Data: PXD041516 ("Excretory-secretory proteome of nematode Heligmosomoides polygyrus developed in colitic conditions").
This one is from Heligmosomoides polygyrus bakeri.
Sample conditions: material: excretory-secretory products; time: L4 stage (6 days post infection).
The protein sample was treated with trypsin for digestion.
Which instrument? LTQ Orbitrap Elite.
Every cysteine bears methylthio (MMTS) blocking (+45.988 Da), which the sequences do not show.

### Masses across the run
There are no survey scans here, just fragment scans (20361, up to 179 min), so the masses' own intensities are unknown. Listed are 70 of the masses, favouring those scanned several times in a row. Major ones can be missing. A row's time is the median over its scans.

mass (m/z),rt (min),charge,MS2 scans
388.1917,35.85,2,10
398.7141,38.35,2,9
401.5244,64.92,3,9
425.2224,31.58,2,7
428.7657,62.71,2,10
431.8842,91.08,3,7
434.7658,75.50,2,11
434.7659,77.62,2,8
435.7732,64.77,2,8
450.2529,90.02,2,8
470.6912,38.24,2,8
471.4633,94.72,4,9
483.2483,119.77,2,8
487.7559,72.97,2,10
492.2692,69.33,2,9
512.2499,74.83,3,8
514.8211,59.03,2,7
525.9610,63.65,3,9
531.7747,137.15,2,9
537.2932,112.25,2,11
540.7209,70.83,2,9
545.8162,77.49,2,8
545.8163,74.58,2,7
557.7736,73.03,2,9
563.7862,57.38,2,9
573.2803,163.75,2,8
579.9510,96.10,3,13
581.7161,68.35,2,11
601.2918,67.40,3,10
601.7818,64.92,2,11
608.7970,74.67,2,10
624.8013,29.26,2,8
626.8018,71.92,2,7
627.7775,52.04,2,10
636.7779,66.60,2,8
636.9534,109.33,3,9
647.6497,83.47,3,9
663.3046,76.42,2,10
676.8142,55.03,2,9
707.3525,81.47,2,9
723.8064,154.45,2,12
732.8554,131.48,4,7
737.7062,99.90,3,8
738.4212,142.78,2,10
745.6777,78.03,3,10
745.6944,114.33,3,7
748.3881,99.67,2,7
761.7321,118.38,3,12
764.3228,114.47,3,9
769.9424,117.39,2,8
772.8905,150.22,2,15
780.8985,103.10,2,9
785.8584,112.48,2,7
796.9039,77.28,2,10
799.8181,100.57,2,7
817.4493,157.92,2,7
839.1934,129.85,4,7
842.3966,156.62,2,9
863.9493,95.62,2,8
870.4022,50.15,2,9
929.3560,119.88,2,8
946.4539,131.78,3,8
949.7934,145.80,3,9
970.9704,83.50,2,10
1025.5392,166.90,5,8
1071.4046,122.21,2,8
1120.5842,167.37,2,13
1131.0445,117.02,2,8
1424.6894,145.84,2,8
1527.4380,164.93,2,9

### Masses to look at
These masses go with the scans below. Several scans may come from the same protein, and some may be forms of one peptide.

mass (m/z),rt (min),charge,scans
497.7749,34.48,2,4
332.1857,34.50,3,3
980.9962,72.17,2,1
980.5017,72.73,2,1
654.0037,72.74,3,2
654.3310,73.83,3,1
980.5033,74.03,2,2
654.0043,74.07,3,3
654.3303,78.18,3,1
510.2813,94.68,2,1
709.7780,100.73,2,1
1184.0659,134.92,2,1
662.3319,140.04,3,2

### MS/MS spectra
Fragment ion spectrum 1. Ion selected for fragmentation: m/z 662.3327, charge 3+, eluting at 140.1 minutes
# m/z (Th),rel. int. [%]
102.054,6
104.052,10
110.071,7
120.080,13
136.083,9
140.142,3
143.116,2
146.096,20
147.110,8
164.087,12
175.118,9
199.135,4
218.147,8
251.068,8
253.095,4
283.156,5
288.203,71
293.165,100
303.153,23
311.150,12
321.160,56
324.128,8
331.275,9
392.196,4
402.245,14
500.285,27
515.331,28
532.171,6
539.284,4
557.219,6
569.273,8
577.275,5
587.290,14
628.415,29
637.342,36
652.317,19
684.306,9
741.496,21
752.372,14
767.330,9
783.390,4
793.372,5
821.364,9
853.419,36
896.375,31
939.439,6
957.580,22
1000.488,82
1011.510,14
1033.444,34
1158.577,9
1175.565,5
Fragment annotation: 175.118 [y1 +R] | 288.203 [y2 +L] | 402.245 [y3 +N] | 515.331 [y4 +L] | 628.415 [y5 +L] | 741.496 [y6 +L] | 957.580 [y8 +SE] | 253.095 [b2 +DH] | 324.128 [b3 +A] | 767.330 [b8] | 896.375 [b9 +E] | 577.275 [b6-H2O] | 102.054 [immonium E] | 104.052 [immonium M] | 110.071 [immonium H]
Sequence: DHAISAGDEMSELLLNLR at M+1
Estimated confidence: secure, 99%

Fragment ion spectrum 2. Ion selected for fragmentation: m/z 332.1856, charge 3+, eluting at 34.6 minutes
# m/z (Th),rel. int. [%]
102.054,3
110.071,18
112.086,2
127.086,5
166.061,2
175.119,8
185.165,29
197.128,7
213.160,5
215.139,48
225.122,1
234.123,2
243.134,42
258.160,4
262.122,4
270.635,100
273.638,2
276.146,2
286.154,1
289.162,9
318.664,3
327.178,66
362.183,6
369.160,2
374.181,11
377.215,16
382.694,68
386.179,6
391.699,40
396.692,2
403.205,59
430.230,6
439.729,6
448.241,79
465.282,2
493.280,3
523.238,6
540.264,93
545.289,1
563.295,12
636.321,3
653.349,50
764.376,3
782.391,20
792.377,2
Fragment annotation: 175.119 [y1 +R] | 289.162 [y2 +N] | 403.205 [y3 +N] | 540.264 [y4 +H] | 270.635 [y4^2] | 653.349 [y5 +I] | 327.178 [y5^2] | 782.391 [y6 +E] | 391.699 [y6^2] | 448.241 [y7^2 +L] | 213.160 [b2 +VL] | 386.179 [y3-NH3] | 523.238 [y4-NH3] | 262.122 [y4-NH3^2] | 636.321 [y5-NH3] | 318.664 [y5-NH3^2] | 764.376 [y6-H2O] | 382.694 [y6-H2O^2] | 439.729 [y7-NH3^2] | 185.165 [a2] | 215.139 [int. LE-CO] | 225.122 [int. LE-H2O] | 243.134 [int. LE] | 493.280 [int. LEIH] | 102.054 [immonium E] | 110.071 [immonium H] | 112.086 [immonium R-NH3]
Sequence: VLEIHNNR
Estimated confidence: secure, 99%

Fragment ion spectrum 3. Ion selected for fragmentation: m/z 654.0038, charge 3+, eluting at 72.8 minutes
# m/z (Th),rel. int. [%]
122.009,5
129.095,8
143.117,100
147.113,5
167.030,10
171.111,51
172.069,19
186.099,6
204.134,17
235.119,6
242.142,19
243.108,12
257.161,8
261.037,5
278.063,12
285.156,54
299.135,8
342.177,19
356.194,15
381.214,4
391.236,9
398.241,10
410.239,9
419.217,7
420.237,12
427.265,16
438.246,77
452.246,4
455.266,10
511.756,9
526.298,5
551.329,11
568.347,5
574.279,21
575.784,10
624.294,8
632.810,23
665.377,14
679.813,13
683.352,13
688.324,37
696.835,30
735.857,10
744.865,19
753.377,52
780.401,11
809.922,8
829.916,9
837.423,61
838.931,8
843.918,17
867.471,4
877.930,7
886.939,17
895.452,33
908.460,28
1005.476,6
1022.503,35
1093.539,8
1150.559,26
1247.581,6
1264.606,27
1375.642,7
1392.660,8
Fragment annotation: 147.113 [y1 +K] | 204.134 [y2 +G] | 438.246 [y4 +PH] | 551.329 [y5 +L] | 665.377 [y6 +N] | 780.401 [y7 +D] | 837.423 [y8 +G] | 419.217 [y8^2] | 908.460 [y9 +A] | 1022.503 [y10 +N] | 511.756 [y10^2] | 1093.539 [y11 +A] | 1150.559 [y12 +G] | 575.784 [y12^2] | 1264.606 [y13 +N] | 632.810 [y13^2] | 1392.660 [y14 +Q] | 696.835 [y14^2] | 753.377 [y15^2 +L] | 809.922 [y16^2 +L] | 895.452 [y18^2 +NG] | 171.111 [b2 +AV] | 285.156 [b3 +N] | 342.177 [b4 +G] | 455.266 [b5 +L] | 568.347 [b6 +L] | 867.471 [b9 +QNG] | 420.237 [y4-H2O] | 1005.476 [y10-NH3] | 1247.581 [y13-NH3] | 624.294 [y13-NH3^2] | 1375.642 [y14-NH3] | 688.324 [y14-NH3^2] | 744.865 [y15-NH3^2] | 829.916 [y17-NH3^2] | 886.939 [y18-NH3^2] | 143.117 [a2] | 257.161 [a3] | 427.265 [a5] | 235.119 [int. PH] | 243.108 [int. QN] | 356.194 [int. LQN] | 398.241 [int. NGLL]
Sequence: AVNGLLQNGANAGDNLPHGK
Estimated confidence: secure, 99%

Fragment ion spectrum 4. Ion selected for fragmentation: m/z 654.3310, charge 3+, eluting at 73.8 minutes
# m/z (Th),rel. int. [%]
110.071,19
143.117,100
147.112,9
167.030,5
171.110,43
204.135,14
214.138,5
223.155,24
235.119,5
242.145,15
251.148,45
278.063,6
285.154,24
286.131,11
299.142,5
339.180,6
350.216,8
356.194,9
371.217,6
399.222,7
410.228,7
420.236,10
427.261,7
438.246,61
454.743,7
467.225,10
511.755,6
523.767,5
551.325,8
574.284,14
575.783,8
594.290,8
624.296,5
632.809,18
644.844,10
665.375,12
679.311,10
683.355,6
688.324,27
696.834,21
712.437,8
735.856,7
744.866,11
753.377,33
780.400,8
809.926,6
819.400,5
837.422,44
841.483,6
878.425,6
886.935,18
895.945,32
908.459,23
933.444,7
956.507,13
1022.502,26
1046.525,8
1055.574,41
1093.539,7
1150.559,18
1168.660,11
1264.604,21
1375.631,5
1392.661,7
Relative to scan 3, the neutral mass is about 0.98 Da heavier. The peaks in common include scan 3's y12, y12^2, y13, y13^2, y14, y14^2, y15^2 and y16^2. Shifted by that mass, divided by the ion's charge: that scan's y18^2 to 895.945.
Fragment annotation: 147.112 [y1 +K] | 204.135 [y2 +G] | 438.246 [y4 +PH] | 551.325 [y5 +L] | 665.375 [y6 +N] | 780.400 [y7 +D] | 837.422 [y8 +G] | 908.459 [y9 +A] | 1022.502 [y10 +N] | 511.755 [y10^2] | 1093.539 [y11 +A] | 1150.559 [y12 +G] | 575.783 [y12^2] | 1264.604 [y13 +N] | 632.809 [y13^2] | 1392.661 [y14 +Q] | 696.834 [y14^2] | 753.377 [y15^2 +L] | 809.926 [y16^2 +L] | 895.945 [y18^2 +N(deam)G] | 171.110 [b2 +AV] | 420.236 [y4-H2O] | 624.296 [y13-NH3^2] | 1375.631 [y14-NH3] | 688.324 [y14-NH3^2] | 744.866 [y15-NH3^2] | 886.935 [y18-H2O^2] | 143.117 [a2] | 235.119 [int. PH] | 356.194 [int. LQN] | 399.222 [int. N(deam)GLL] | 110.071 [immonium H]
Sequence: AVN(deam)GLLQNGANAGDNLPHGK
Estimated confidence: probable, 85%

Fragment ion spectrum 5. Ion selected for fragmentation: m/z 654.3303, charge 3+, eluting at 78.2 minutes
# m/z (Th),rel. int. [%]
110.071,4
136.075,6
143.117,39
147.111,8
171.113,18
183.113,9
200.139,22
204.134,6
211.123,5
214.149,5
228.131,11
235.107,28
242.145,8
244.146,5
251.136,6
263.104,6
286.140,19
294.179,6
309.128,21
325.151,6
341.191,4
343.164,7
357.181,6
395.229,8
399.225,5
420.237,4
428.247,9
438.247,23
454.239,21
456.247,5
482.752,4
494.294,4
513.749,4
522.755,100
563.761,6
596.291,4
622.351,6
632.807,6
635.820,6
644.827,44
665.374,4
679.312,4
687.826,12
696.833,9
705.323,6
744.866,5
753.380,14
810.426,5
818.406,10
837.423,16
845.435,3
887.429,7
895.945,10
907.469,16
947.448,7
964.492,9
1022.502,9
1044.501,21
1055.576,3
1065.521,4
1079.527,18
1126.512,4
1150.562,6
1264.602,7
Same precursor as scan 4, but 4 min later. Shared peaks include scan 4's y8, y10, y12, y13, y13^2, y14^2, y15^2 and y18^2.
Fragment annotation: 147.111 [y1 +K] | 204.134 [y2 +G] | 341.191 [y3 +H] | 438.247 [y4 +P] | 665.374 [y6 +NL] | 837.423 [y8 +GD] | 1022.502 [y10 +NA] | 1150.562 [y12 +GA] | 1264.602 [y13 +N] | 632.807 [y13^2] | 696.833 [y14^2 +Q] | 753.380 [y15^2 +L] | 895.945 [y18^2 +N(deam)GL] | 171.113 [b2 +AV] | 286.140 [b3 +N(deam)] | 343.164 [b4 +G] | 456.247 [b5 +L] | 420.237 [y4-H2O] | 687.826 [y14-H2O^2] | 744.866 [y15-NH3^2] | 887.429 [y18-NH3^2] | 325.151 [b4-H2O] | 143.117 [a2] | 399.225 [int. N(deam)GLL] | 110.071 [immonium H]
Sequence: AVN(deam)GLLQNGANAGDNLPHGK
Estimated confidence: secure, 98%

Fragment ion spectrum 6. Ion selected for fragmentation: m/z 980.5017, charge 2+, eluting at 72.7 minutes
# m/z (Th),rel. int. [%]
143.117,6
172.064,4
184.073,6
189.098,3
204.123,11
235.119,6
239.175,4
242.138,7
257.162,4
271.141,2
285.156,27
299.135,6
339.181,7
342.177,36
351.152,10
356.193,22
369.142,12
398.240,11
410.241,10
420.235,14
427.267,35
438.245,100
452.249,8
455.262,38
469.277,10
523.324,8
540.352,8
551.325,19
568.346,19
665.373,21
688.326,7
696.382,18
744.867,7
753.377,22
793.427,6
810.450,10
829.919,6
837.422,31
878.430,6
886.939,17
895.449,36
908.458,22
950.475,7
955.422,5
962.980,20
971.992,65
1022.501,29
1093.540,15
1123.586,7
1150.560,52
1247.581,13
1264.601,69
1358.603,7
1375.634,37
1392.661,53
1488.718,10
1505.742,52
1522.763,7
Same neutral mass as scan 3, at another charge and at about the same time. The peaks in common include scan 3's y9, y10, y11, y12, y13, y14, y15^2 and y18^2.
Fragment annotation: 438.245 [y4] | 551.325 [y5 +L] | 665.373 [y6 +N] | 837.422 [y8 +GD] | 908.458 [y9 +A] | 1022.501 [y10 +N] | 1093.540 [y11 +A] | 1150.560 [y12 +G] | 1264.601 [y13 +N] | 1392.661 [y14 +Q] | 1505.742 [y15 +L] | 753.377 [y15^2] | 895.449 [y18^2 +NGL] | 285.156 [b3 +AVN] | 342.177 [b4 +G] | 455.262 [b5 +L] | 568.346 [b6 +L] | 810.450 [b8 +QN] | 1123.586 [b12] | 1522.763 [b16] | 420.235 [y4-H2O] | 1247.581 [y13-NH3] | 1375.634 [y14-NH3] | 688.326 [y14-NH3^2] | 1488.718 [y15-NH3] | 744.867 [y15-NH3^2] | 829.919 [y17-NH3^2] | 886.939 [y18-NH3^2] | 793.427 [b8-NH3] | 143.117 [a2] | 257.162 [a3] | 427.267 [a5] | 540.352 [a6] | 971.992 [precursor-NH3^2] | 235.119 [int. PH] | 271.141 [int. VNG] | 356.193 [int. LQN] | 398.240 [int. NGLL] | 469.277 [int. LLQN]
Sequence: AVNGLLQNGANAGDNLPHGK
Estimated confidence: secure, 99%

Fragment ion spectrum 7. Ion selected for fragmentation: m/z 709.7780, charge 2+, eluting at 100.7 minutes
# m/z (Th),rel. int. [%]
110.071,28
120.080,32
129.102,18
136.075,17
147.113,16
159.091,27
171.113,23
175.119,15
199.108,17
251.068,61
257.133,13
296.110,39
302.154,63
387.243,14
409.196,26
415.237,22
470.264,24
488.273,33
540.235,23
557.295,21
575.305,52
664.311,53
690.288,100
Fragment annotation: nothing assigned
Sequence: none found

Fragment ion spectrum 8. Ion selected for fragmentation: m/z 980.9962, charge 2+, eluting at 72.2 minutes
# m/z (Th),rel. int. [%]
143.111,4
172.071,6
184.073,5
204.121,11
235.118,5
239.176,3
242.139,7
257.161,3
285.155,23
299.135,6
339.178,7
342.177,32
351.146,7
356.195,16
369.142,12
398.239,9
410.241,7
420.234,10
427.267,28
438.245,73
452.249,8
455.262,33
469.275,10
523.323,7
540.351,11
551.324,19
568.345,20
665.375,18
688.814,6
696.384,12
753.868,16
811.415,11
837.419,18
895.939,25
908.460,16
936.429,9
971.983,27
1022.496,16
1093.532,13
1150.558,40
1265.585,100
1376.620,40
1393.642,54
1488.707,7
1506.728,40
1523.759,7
Same neutral mass as scan 4, at another charge, but 2 min earlier. A modification may sit on another residue here, which would move the fragments between the two sites. Recurring here: scan 4's y5, y6, y8, y9, y10, y11, y12 and y18^2.
Fragment annotation: 438.245 [y4] | 551.324 [y5 +L] | 665.375 [y6 +N] | 837.419 [y8 +GD] | 908.460 [y9 +A] | 1022.496 [y10 +N] | 1093.532 [y11 +A] | 1150.558 [y12 +G] | 1265.585 [y13 +N(deam)] | 1393.642 [y14 +Q] | 1506.728 [y15 +L] | 753.868 [y15^2] | 895.939 [y18^2 +NGL] | 285.155 [b3 +AVN] | 342.177 [b4 +G] | 455.262 [b5 +L] | 568.345 [b6 +L] | 420.234 [y4-H2O] | 1376.620 [y14-NH3] | 688.814 [y14-NH3^2] | 1488.707 [y15-H2O] | 257.161 [a3] | 427.267 [a5] | 540.351 [a6] | 971.983 [precursor-H2O^2] | 172.071 [int. NG] | 235.118 [int. PH] | 398.239 [int. NGLL]
Sequence: AVNGLLQN(deam)GANAGDNLPHGK
Estimated confidence: secure, 99%

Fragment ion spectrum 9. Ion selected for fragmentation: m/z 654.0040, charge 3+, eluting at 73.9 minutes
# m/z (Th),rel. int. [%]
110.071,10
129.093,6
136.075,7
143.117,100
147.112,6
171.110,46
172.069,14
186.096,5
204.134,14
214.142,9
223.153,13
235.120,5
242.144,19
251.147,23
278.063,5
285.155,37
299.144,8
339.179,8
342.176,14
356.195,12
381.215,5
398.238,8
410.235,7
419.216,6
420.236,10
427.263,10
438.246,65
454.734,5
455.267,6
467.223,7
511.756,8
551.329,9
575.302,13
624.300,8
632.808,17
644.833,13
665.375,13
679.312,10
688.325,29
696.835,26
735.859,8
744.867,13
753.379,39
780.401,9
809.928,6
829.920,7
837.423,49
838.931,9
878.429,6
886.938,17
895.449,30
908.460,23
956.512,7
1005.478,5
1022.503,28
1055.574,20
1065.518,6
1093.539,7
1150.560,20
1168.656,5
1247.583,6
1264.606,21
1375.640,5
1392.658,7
The same precursor as scan 3. Shared peaks include that scan's y12, y13, y13^2, y14, y14^2, y15^2, y16^2 and y18^2.
Fragment annotation: 147.112 [y1 +K] | 204.134 [y2 +G] | 438.246 [y4 +PH] | 551.329 [y5 +L] | 665.375 [y6 +N] | 780.401 [y7 +D] | 837.423 [y8 +G] | 419.216 [y8^2] | 908.460 [y9 +A] | 454.734 [y9^2] | 1022.503 [y10 +N] | 511.756 [y10^2] | 1093.539 [y11 +A] | 1150.560 [y12 +G] | 1264.606 [y13 +N] | 632.808 [y13^2] | 1392.658 [y14 +Q] | 696.835 [y14^2] | 753.379 [y15^2 +L] | 809.928 [y16^2 +L] | 895.449 [y18^2 +NG] | 285.155 [b3 +AVN] | 342.176 [b4 +G] | 455.267 [b5 +L] | 420.236 [y4-H2O] | 1005.478 [y10-NH3] | 1247.583 [y13-NH3] | 624.300 [y13-NH3^2] | 1375.640 [y14-NH3] | 688.325 [y14-NH3^2] | 744.867 [y15-NH3^2] | 829.920 [y17-NH3^2] | 886.938 [y18-NH3^2] | 143.117 [a2] | 235.120 [int. PH] | 356.195 [int. LQN] | 398.238 [int. NGLL] | 110.071 [immonium H]
Sequence: AVNGLLQNGANAGDNLPHGK
Estimated confidence: secure, 99%

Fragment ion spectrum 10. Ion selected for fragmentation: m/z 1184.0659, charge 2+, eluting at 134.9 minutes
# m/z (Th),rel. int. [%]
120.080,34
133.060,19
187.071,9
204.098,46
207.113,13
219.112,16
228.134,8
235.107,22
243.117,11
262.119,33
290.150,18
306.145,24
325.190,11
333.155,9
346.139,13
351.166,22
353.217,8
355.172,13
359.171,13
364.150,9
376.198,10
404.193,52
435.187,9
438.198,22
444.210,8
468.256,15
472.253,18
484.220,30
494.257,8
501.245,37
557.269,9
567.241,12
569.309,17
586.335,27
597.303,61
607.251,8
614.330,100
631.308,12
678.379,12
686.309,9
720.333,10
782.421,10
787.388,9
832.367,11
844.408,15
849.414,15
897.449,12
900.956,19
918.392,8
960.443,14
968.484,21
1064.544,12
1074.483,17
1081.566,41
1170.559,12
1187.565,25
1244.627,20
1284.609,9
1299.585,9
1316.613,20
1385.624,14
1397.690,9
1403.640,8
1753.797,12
Fragment annotation: 133.060 [y1 +N] | 204.098 [y2 +A] | 351.166 [y3 +F] | 438.198 [y4 +S] | 567.241 [y5 +E] | 1753.797 [y16] | 290.150 [b3 +AAF] | 404.193 [b4 +N] | 501.245 [b5 +P] | 614.330 [b6 +L] | 782.421 [b8 +PA] | 897.449 [b9 +D] | 968.484 [b10 +A] | 1081.566 [b11 +I] | 1244.627 [b12 +Y] | 187.071 [y2-NH3] | 333.155 [y3-H2O] | 484.220 [b5-NH3] | 597.303 [b6-NH3] | 1064.544 [b11-NH3] | 376.198 [a4] | 586.335 [a6] | 207.113 [int. SF-CO] | 219.112 [int. AF] | 228.134 [int. NL] | 235.107 [int. SF] | 262.119 [int. FN] | 306.145 [int. SFA] | 325.190 [int. NPL] | 346.139 [int. ESF-H2O] | 359.171 [int. FNP] | 364.150 [int. ESF] | 435.187 [int. ESFA] | 444.210 [int. NLES] | 472.253 [int. FNPL] | 494.257 [int. PLPAD] | 631.308 [int. PADAIY] | 120.080 [immonium F]
Sequence: AAFNPLPADAIYSNQNLESFAN
Estimated confidence: secure, 99%

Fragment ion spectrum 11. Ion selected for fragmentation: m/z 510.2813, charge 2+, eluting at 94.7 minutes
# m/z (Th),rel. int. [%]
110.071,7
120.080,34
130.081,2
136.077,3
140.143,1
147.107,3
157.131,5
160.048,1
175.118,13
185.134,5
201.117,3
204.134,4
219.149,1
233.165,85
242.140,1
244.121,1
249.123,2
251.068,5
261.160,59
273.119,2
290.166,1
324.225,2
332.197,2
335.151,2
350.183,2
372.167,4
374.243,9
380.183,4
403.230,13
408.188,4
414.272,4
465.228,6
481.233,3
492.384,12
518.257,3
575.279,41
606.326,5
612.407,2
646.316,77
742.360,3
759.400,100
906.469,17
Fragment annotation: 175.118 [y1 +R] | 403.230 [y3 +LD] | 518.257 [y4 +D] | 575.279 [y5 +G] | 646.316 [y6 +A] | 759.400 [y7 +L] | 906.469 [y8 +F] | 261.160 [b2 +LF] | 374.243 [b3 +L] | 273.119 [y2-NH3] | 233.165 [a2] | 332.197 [int. FLA] | 120.080 [immonium F]
Sequence: LFLAGDLDR
Estimated confidence: secure, 99%

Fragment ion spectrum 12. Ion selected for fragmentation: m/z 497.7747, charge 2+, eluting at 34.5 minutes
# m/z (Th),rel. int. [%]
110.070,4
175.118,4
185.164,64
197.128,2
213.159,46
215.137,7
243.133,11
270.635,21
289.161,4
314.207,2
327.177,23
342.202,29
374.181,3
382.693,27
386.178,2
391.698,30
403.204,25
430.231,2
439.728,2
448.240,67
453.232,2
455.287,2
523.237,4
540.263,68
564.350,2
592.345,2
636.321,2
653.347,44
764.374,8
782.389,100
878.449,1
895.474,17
Same neutral mass as scan 2, at another charge and at about the same time. Shared peaks include that scan's y3, y4, y4^2, y5, y5^2, y6, y6^2 and y7^2.
Fragment annotation: 175.118 [y1 +R] | 289.161 [y2 +N] | 403.204 [y3 +N] | 540.263 [y4 +H] | 270.635 [y4^2] | 653.347 [y5 +I] | 327.177 [y5^2] | 782.389 [y6 +E] | 391.698 [y6^2] | 895.474 [y7 +L] | 448.240 [y7^2] | 213.159 [b2 +VL] | 342.202 [b3 +E] | 455.287 [b4 +I] | 592.345 [b5 +H] | 386.178 [y3-NH3] | 523.237 [y4-NH3] | 636.321 [y5-NH3] | 764.374 [y6-H2O] | 382.693 [y6-H2O^2] | 878.449 [y7-NH3] | 439.728 [y7-NH3^2] | 185.164 [a2] | 314.207 [a3] | 564.350 [a5] | 215.137 [int. LE-CO] | 243.133 [int. LE] | 110.070 [immonium H]
Sequence: VLEIHNNR
Estimated confidence: secure, 99%

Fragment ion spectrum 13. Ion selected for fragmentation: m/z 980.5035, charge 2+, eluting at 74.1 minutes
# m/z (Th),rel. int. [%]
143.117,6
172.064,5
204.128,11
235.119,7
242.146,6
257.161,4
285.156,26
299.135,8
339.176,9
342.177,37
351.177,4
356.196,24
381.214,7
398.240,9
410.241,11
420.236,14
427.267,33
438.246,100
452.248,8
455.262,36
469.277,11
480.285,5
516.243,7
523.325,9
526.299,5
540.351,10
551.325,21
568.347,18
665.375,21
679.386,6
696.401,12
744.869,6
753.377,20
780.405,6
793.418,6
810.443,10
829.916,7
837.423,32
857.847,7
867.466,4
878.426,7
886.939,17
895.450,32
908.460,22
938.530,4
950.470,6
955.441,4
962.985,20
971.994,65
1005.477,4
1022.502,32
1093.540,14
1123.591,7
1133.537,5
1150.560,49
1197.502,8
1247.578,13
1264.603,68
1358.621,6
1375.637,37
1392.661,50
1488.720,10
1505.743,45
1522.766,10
Same neutral mass as scan 9, in a different charge state and at about the same time. Shared peaks include that scan's y9, y10, y11, y12, y13, y14, y15^2 and y18^2.
Fragment annotation: 438.246 [y4] | 551.325 [y5 +L] | 665.375 [y6 +N] | 780.405 [y7 +D] | 837.423 [y8 +G] | 908.460 [y9 +A] | 1022.502 [y10 +N] | 1093.540 [y11 +A] | 1150.560 [y12 +G] | 1264.603 [y13 +N] | 1392.661 [y14 +Q] | 1505.743 [y15 +L] | 753.377 [y15^2] | 895.450 [y18^2 +NGL] | 285.156 [b3 +AVN] | 342.177 [b4 +G] | 455.262 [b5 +L] | 568.347 [b6 +L] | 696.401 [b7 +Q] | 810.443 [b8 +N] | 867.466 [b9 +G] | 1123.591 [b12 +ANA] | 1522.766 [b16] | 420.236 [y4-H2O] | 1005.477 [y10-NH3] | 1133.537 [y12-NH3] | 1247.578 [y13-NH3] | 1375.637 [y14-NH3] | 1488.720 [y15-NH3] | 744.869 [y15-NH3^2] | 829.916 [y17-NH3^2] | 886.939 [y18-NH3^2] | 793.418 [b8-NH3] | 143.117 [a2] | 257.161 [a3] | 427.267 [a5] | 540.351 [a6] | 971.994 [precursor-NH3^2] | 235.119 [int. PH] | 356.196 [int. LQN] | 398.240 [int. NGLL] | 469.277 [int. LLQN]
Sequence: AVNGLLQNGANAGDNLPHGK
Estimated confidence: secure, 99%

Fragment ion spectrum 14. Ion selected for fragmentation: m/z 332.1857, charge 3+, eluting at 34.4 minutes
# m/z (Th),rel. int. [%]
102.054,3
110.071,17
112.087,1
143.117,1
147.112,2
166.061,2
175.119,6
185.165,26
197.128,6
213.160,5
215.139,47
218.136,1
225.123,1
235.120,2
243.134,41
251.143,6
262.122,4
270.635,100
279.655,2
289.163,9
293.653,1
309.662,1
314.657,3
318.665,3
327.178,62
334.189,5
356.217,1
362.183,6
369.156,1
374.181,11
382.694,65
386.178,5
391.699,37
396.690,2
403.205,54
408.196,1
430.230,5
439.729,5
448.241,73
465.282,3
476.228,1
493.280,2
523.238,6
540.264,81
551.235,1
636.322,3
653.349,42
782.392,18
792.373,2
The same precursor as scan 2 and at about the same time. Shared peaks include that scan's y3, y4, y4^2, y5, y5^2, y6, y6^2 and y7^2.
Fragment annotation: 175.119 [y1 +R] | 289.163 [y2 +N] | 403.205 [y3 +N] | 540.264 [y4 +H] | 270.635 [y4^2] | 653.349 [y5 +I] | 327.178 [y5^2] | 782.392 [y6 +E] | 391.699 [y6^2] | 448.241 [y7^2 +L] | 213.160 [b2 +VL] | 386.178 [y3-NH3] | 523.238 [y4-NH3] | 262.122 [y4-NH3^2] | 636.322 [y5-NH3] | 318.665 [y5-NH3^2] | 382.694 [y6-H2O^2] | 439.729 [y7-NH3^2] | 185.165 [a2] | 215.139 [int. LE-CO] | 225.123 [int. LE-H2O] | 243.134 [int. LE] | 356.217 [int. LEI] | 493.280 [int. LEIH] | 102.054 [immonium E] | 110.071 [immonium H] | 112.087 [immonium R-NH3]
Sequence: VLEIHNNR
Estimated confidence: secure, 99%

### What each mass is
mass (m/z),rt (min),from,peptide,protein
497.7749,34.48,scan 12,VLEIHNNR,Venom allergen/ancylostoma secreted protein-like 2 isoform 1 (G4XWW7)
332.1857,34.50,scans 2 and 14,VLEIHNNR,Venom allergen/ancylostoma secreted protein-like 2 isoform 1 (G4XWW7)
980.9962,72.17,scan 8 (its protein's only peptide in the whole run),AVNGLLQN(deam)GANAGDNLPHGK,SCP domain-containing protein (A0A183FU71) (rests on one peptide)
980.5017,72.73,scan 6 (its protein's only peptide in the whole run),AVNGLLQNGANAGDNLPHGK,SCP domain-containing protein (A0A183FU71) (rests on one peptide)
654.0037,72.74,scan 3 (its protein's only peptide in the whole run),AVNGLLQNGANAGDNLPHGK,SCP domain-containing protein (A0A183FU71) (rests on one peptide)
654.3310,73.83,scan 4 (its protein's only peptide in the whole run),AVN(deam)GLLQNGANAGDNLPHGK,SCP domain-containing protein (A0A183FU71) (rests on one peptide)
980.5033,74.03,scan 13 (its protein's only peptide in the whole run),AVNGLLQNGANAGDNLPHGK,SCP domain-containing protein (A0A183FU71) (rests on one peptide)
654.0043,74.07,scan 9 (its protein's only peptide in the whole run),AVNGLLQNGANAGDNLPHGK,SCP domain-containing protein (A0A183FU71) (rests on one peptide)
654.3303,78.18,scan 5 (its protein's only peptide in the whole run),AVN(deam)GLLQNGANAGDNLPHGK,SCP domain-containing protein (A0A183FU71) (rests on one peptide)
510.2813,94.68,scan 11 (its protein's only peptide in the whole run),LFLAGDLDR,EF-hand domain-containing protein (A0A3P7XAC0) (rests on one peptide)
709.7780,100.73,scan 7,no label,-
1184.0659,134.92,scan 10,AAFNPLPADAIYSNQNLESFAN,Venom allergen/ancylostoma secreted protein-like 2 isoform 1 (G4XWW7)
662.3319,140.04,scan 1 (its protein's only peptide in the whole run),DHAISAGDEMSELLLNLR at M+1,EF-hand domain-containing protein (A0A3P7XAC0) (rests on one peptide)

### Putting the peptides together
- Scans 1 and 11: 2 peptides of EF-hand domain-containing protein (HPBE_LOCUS6979, A0A3P7XAC0). These scans cover residues 40-48 and 116-133 of its 391 residues.
- Scans 2, 10, 12 and 14: 2 peptides of Venom allergen/ancylostoma secreted protein-like 2 isoform 1 (G4XWW7). These scans cover residues 117-138 and 284-291 of its 471 residues.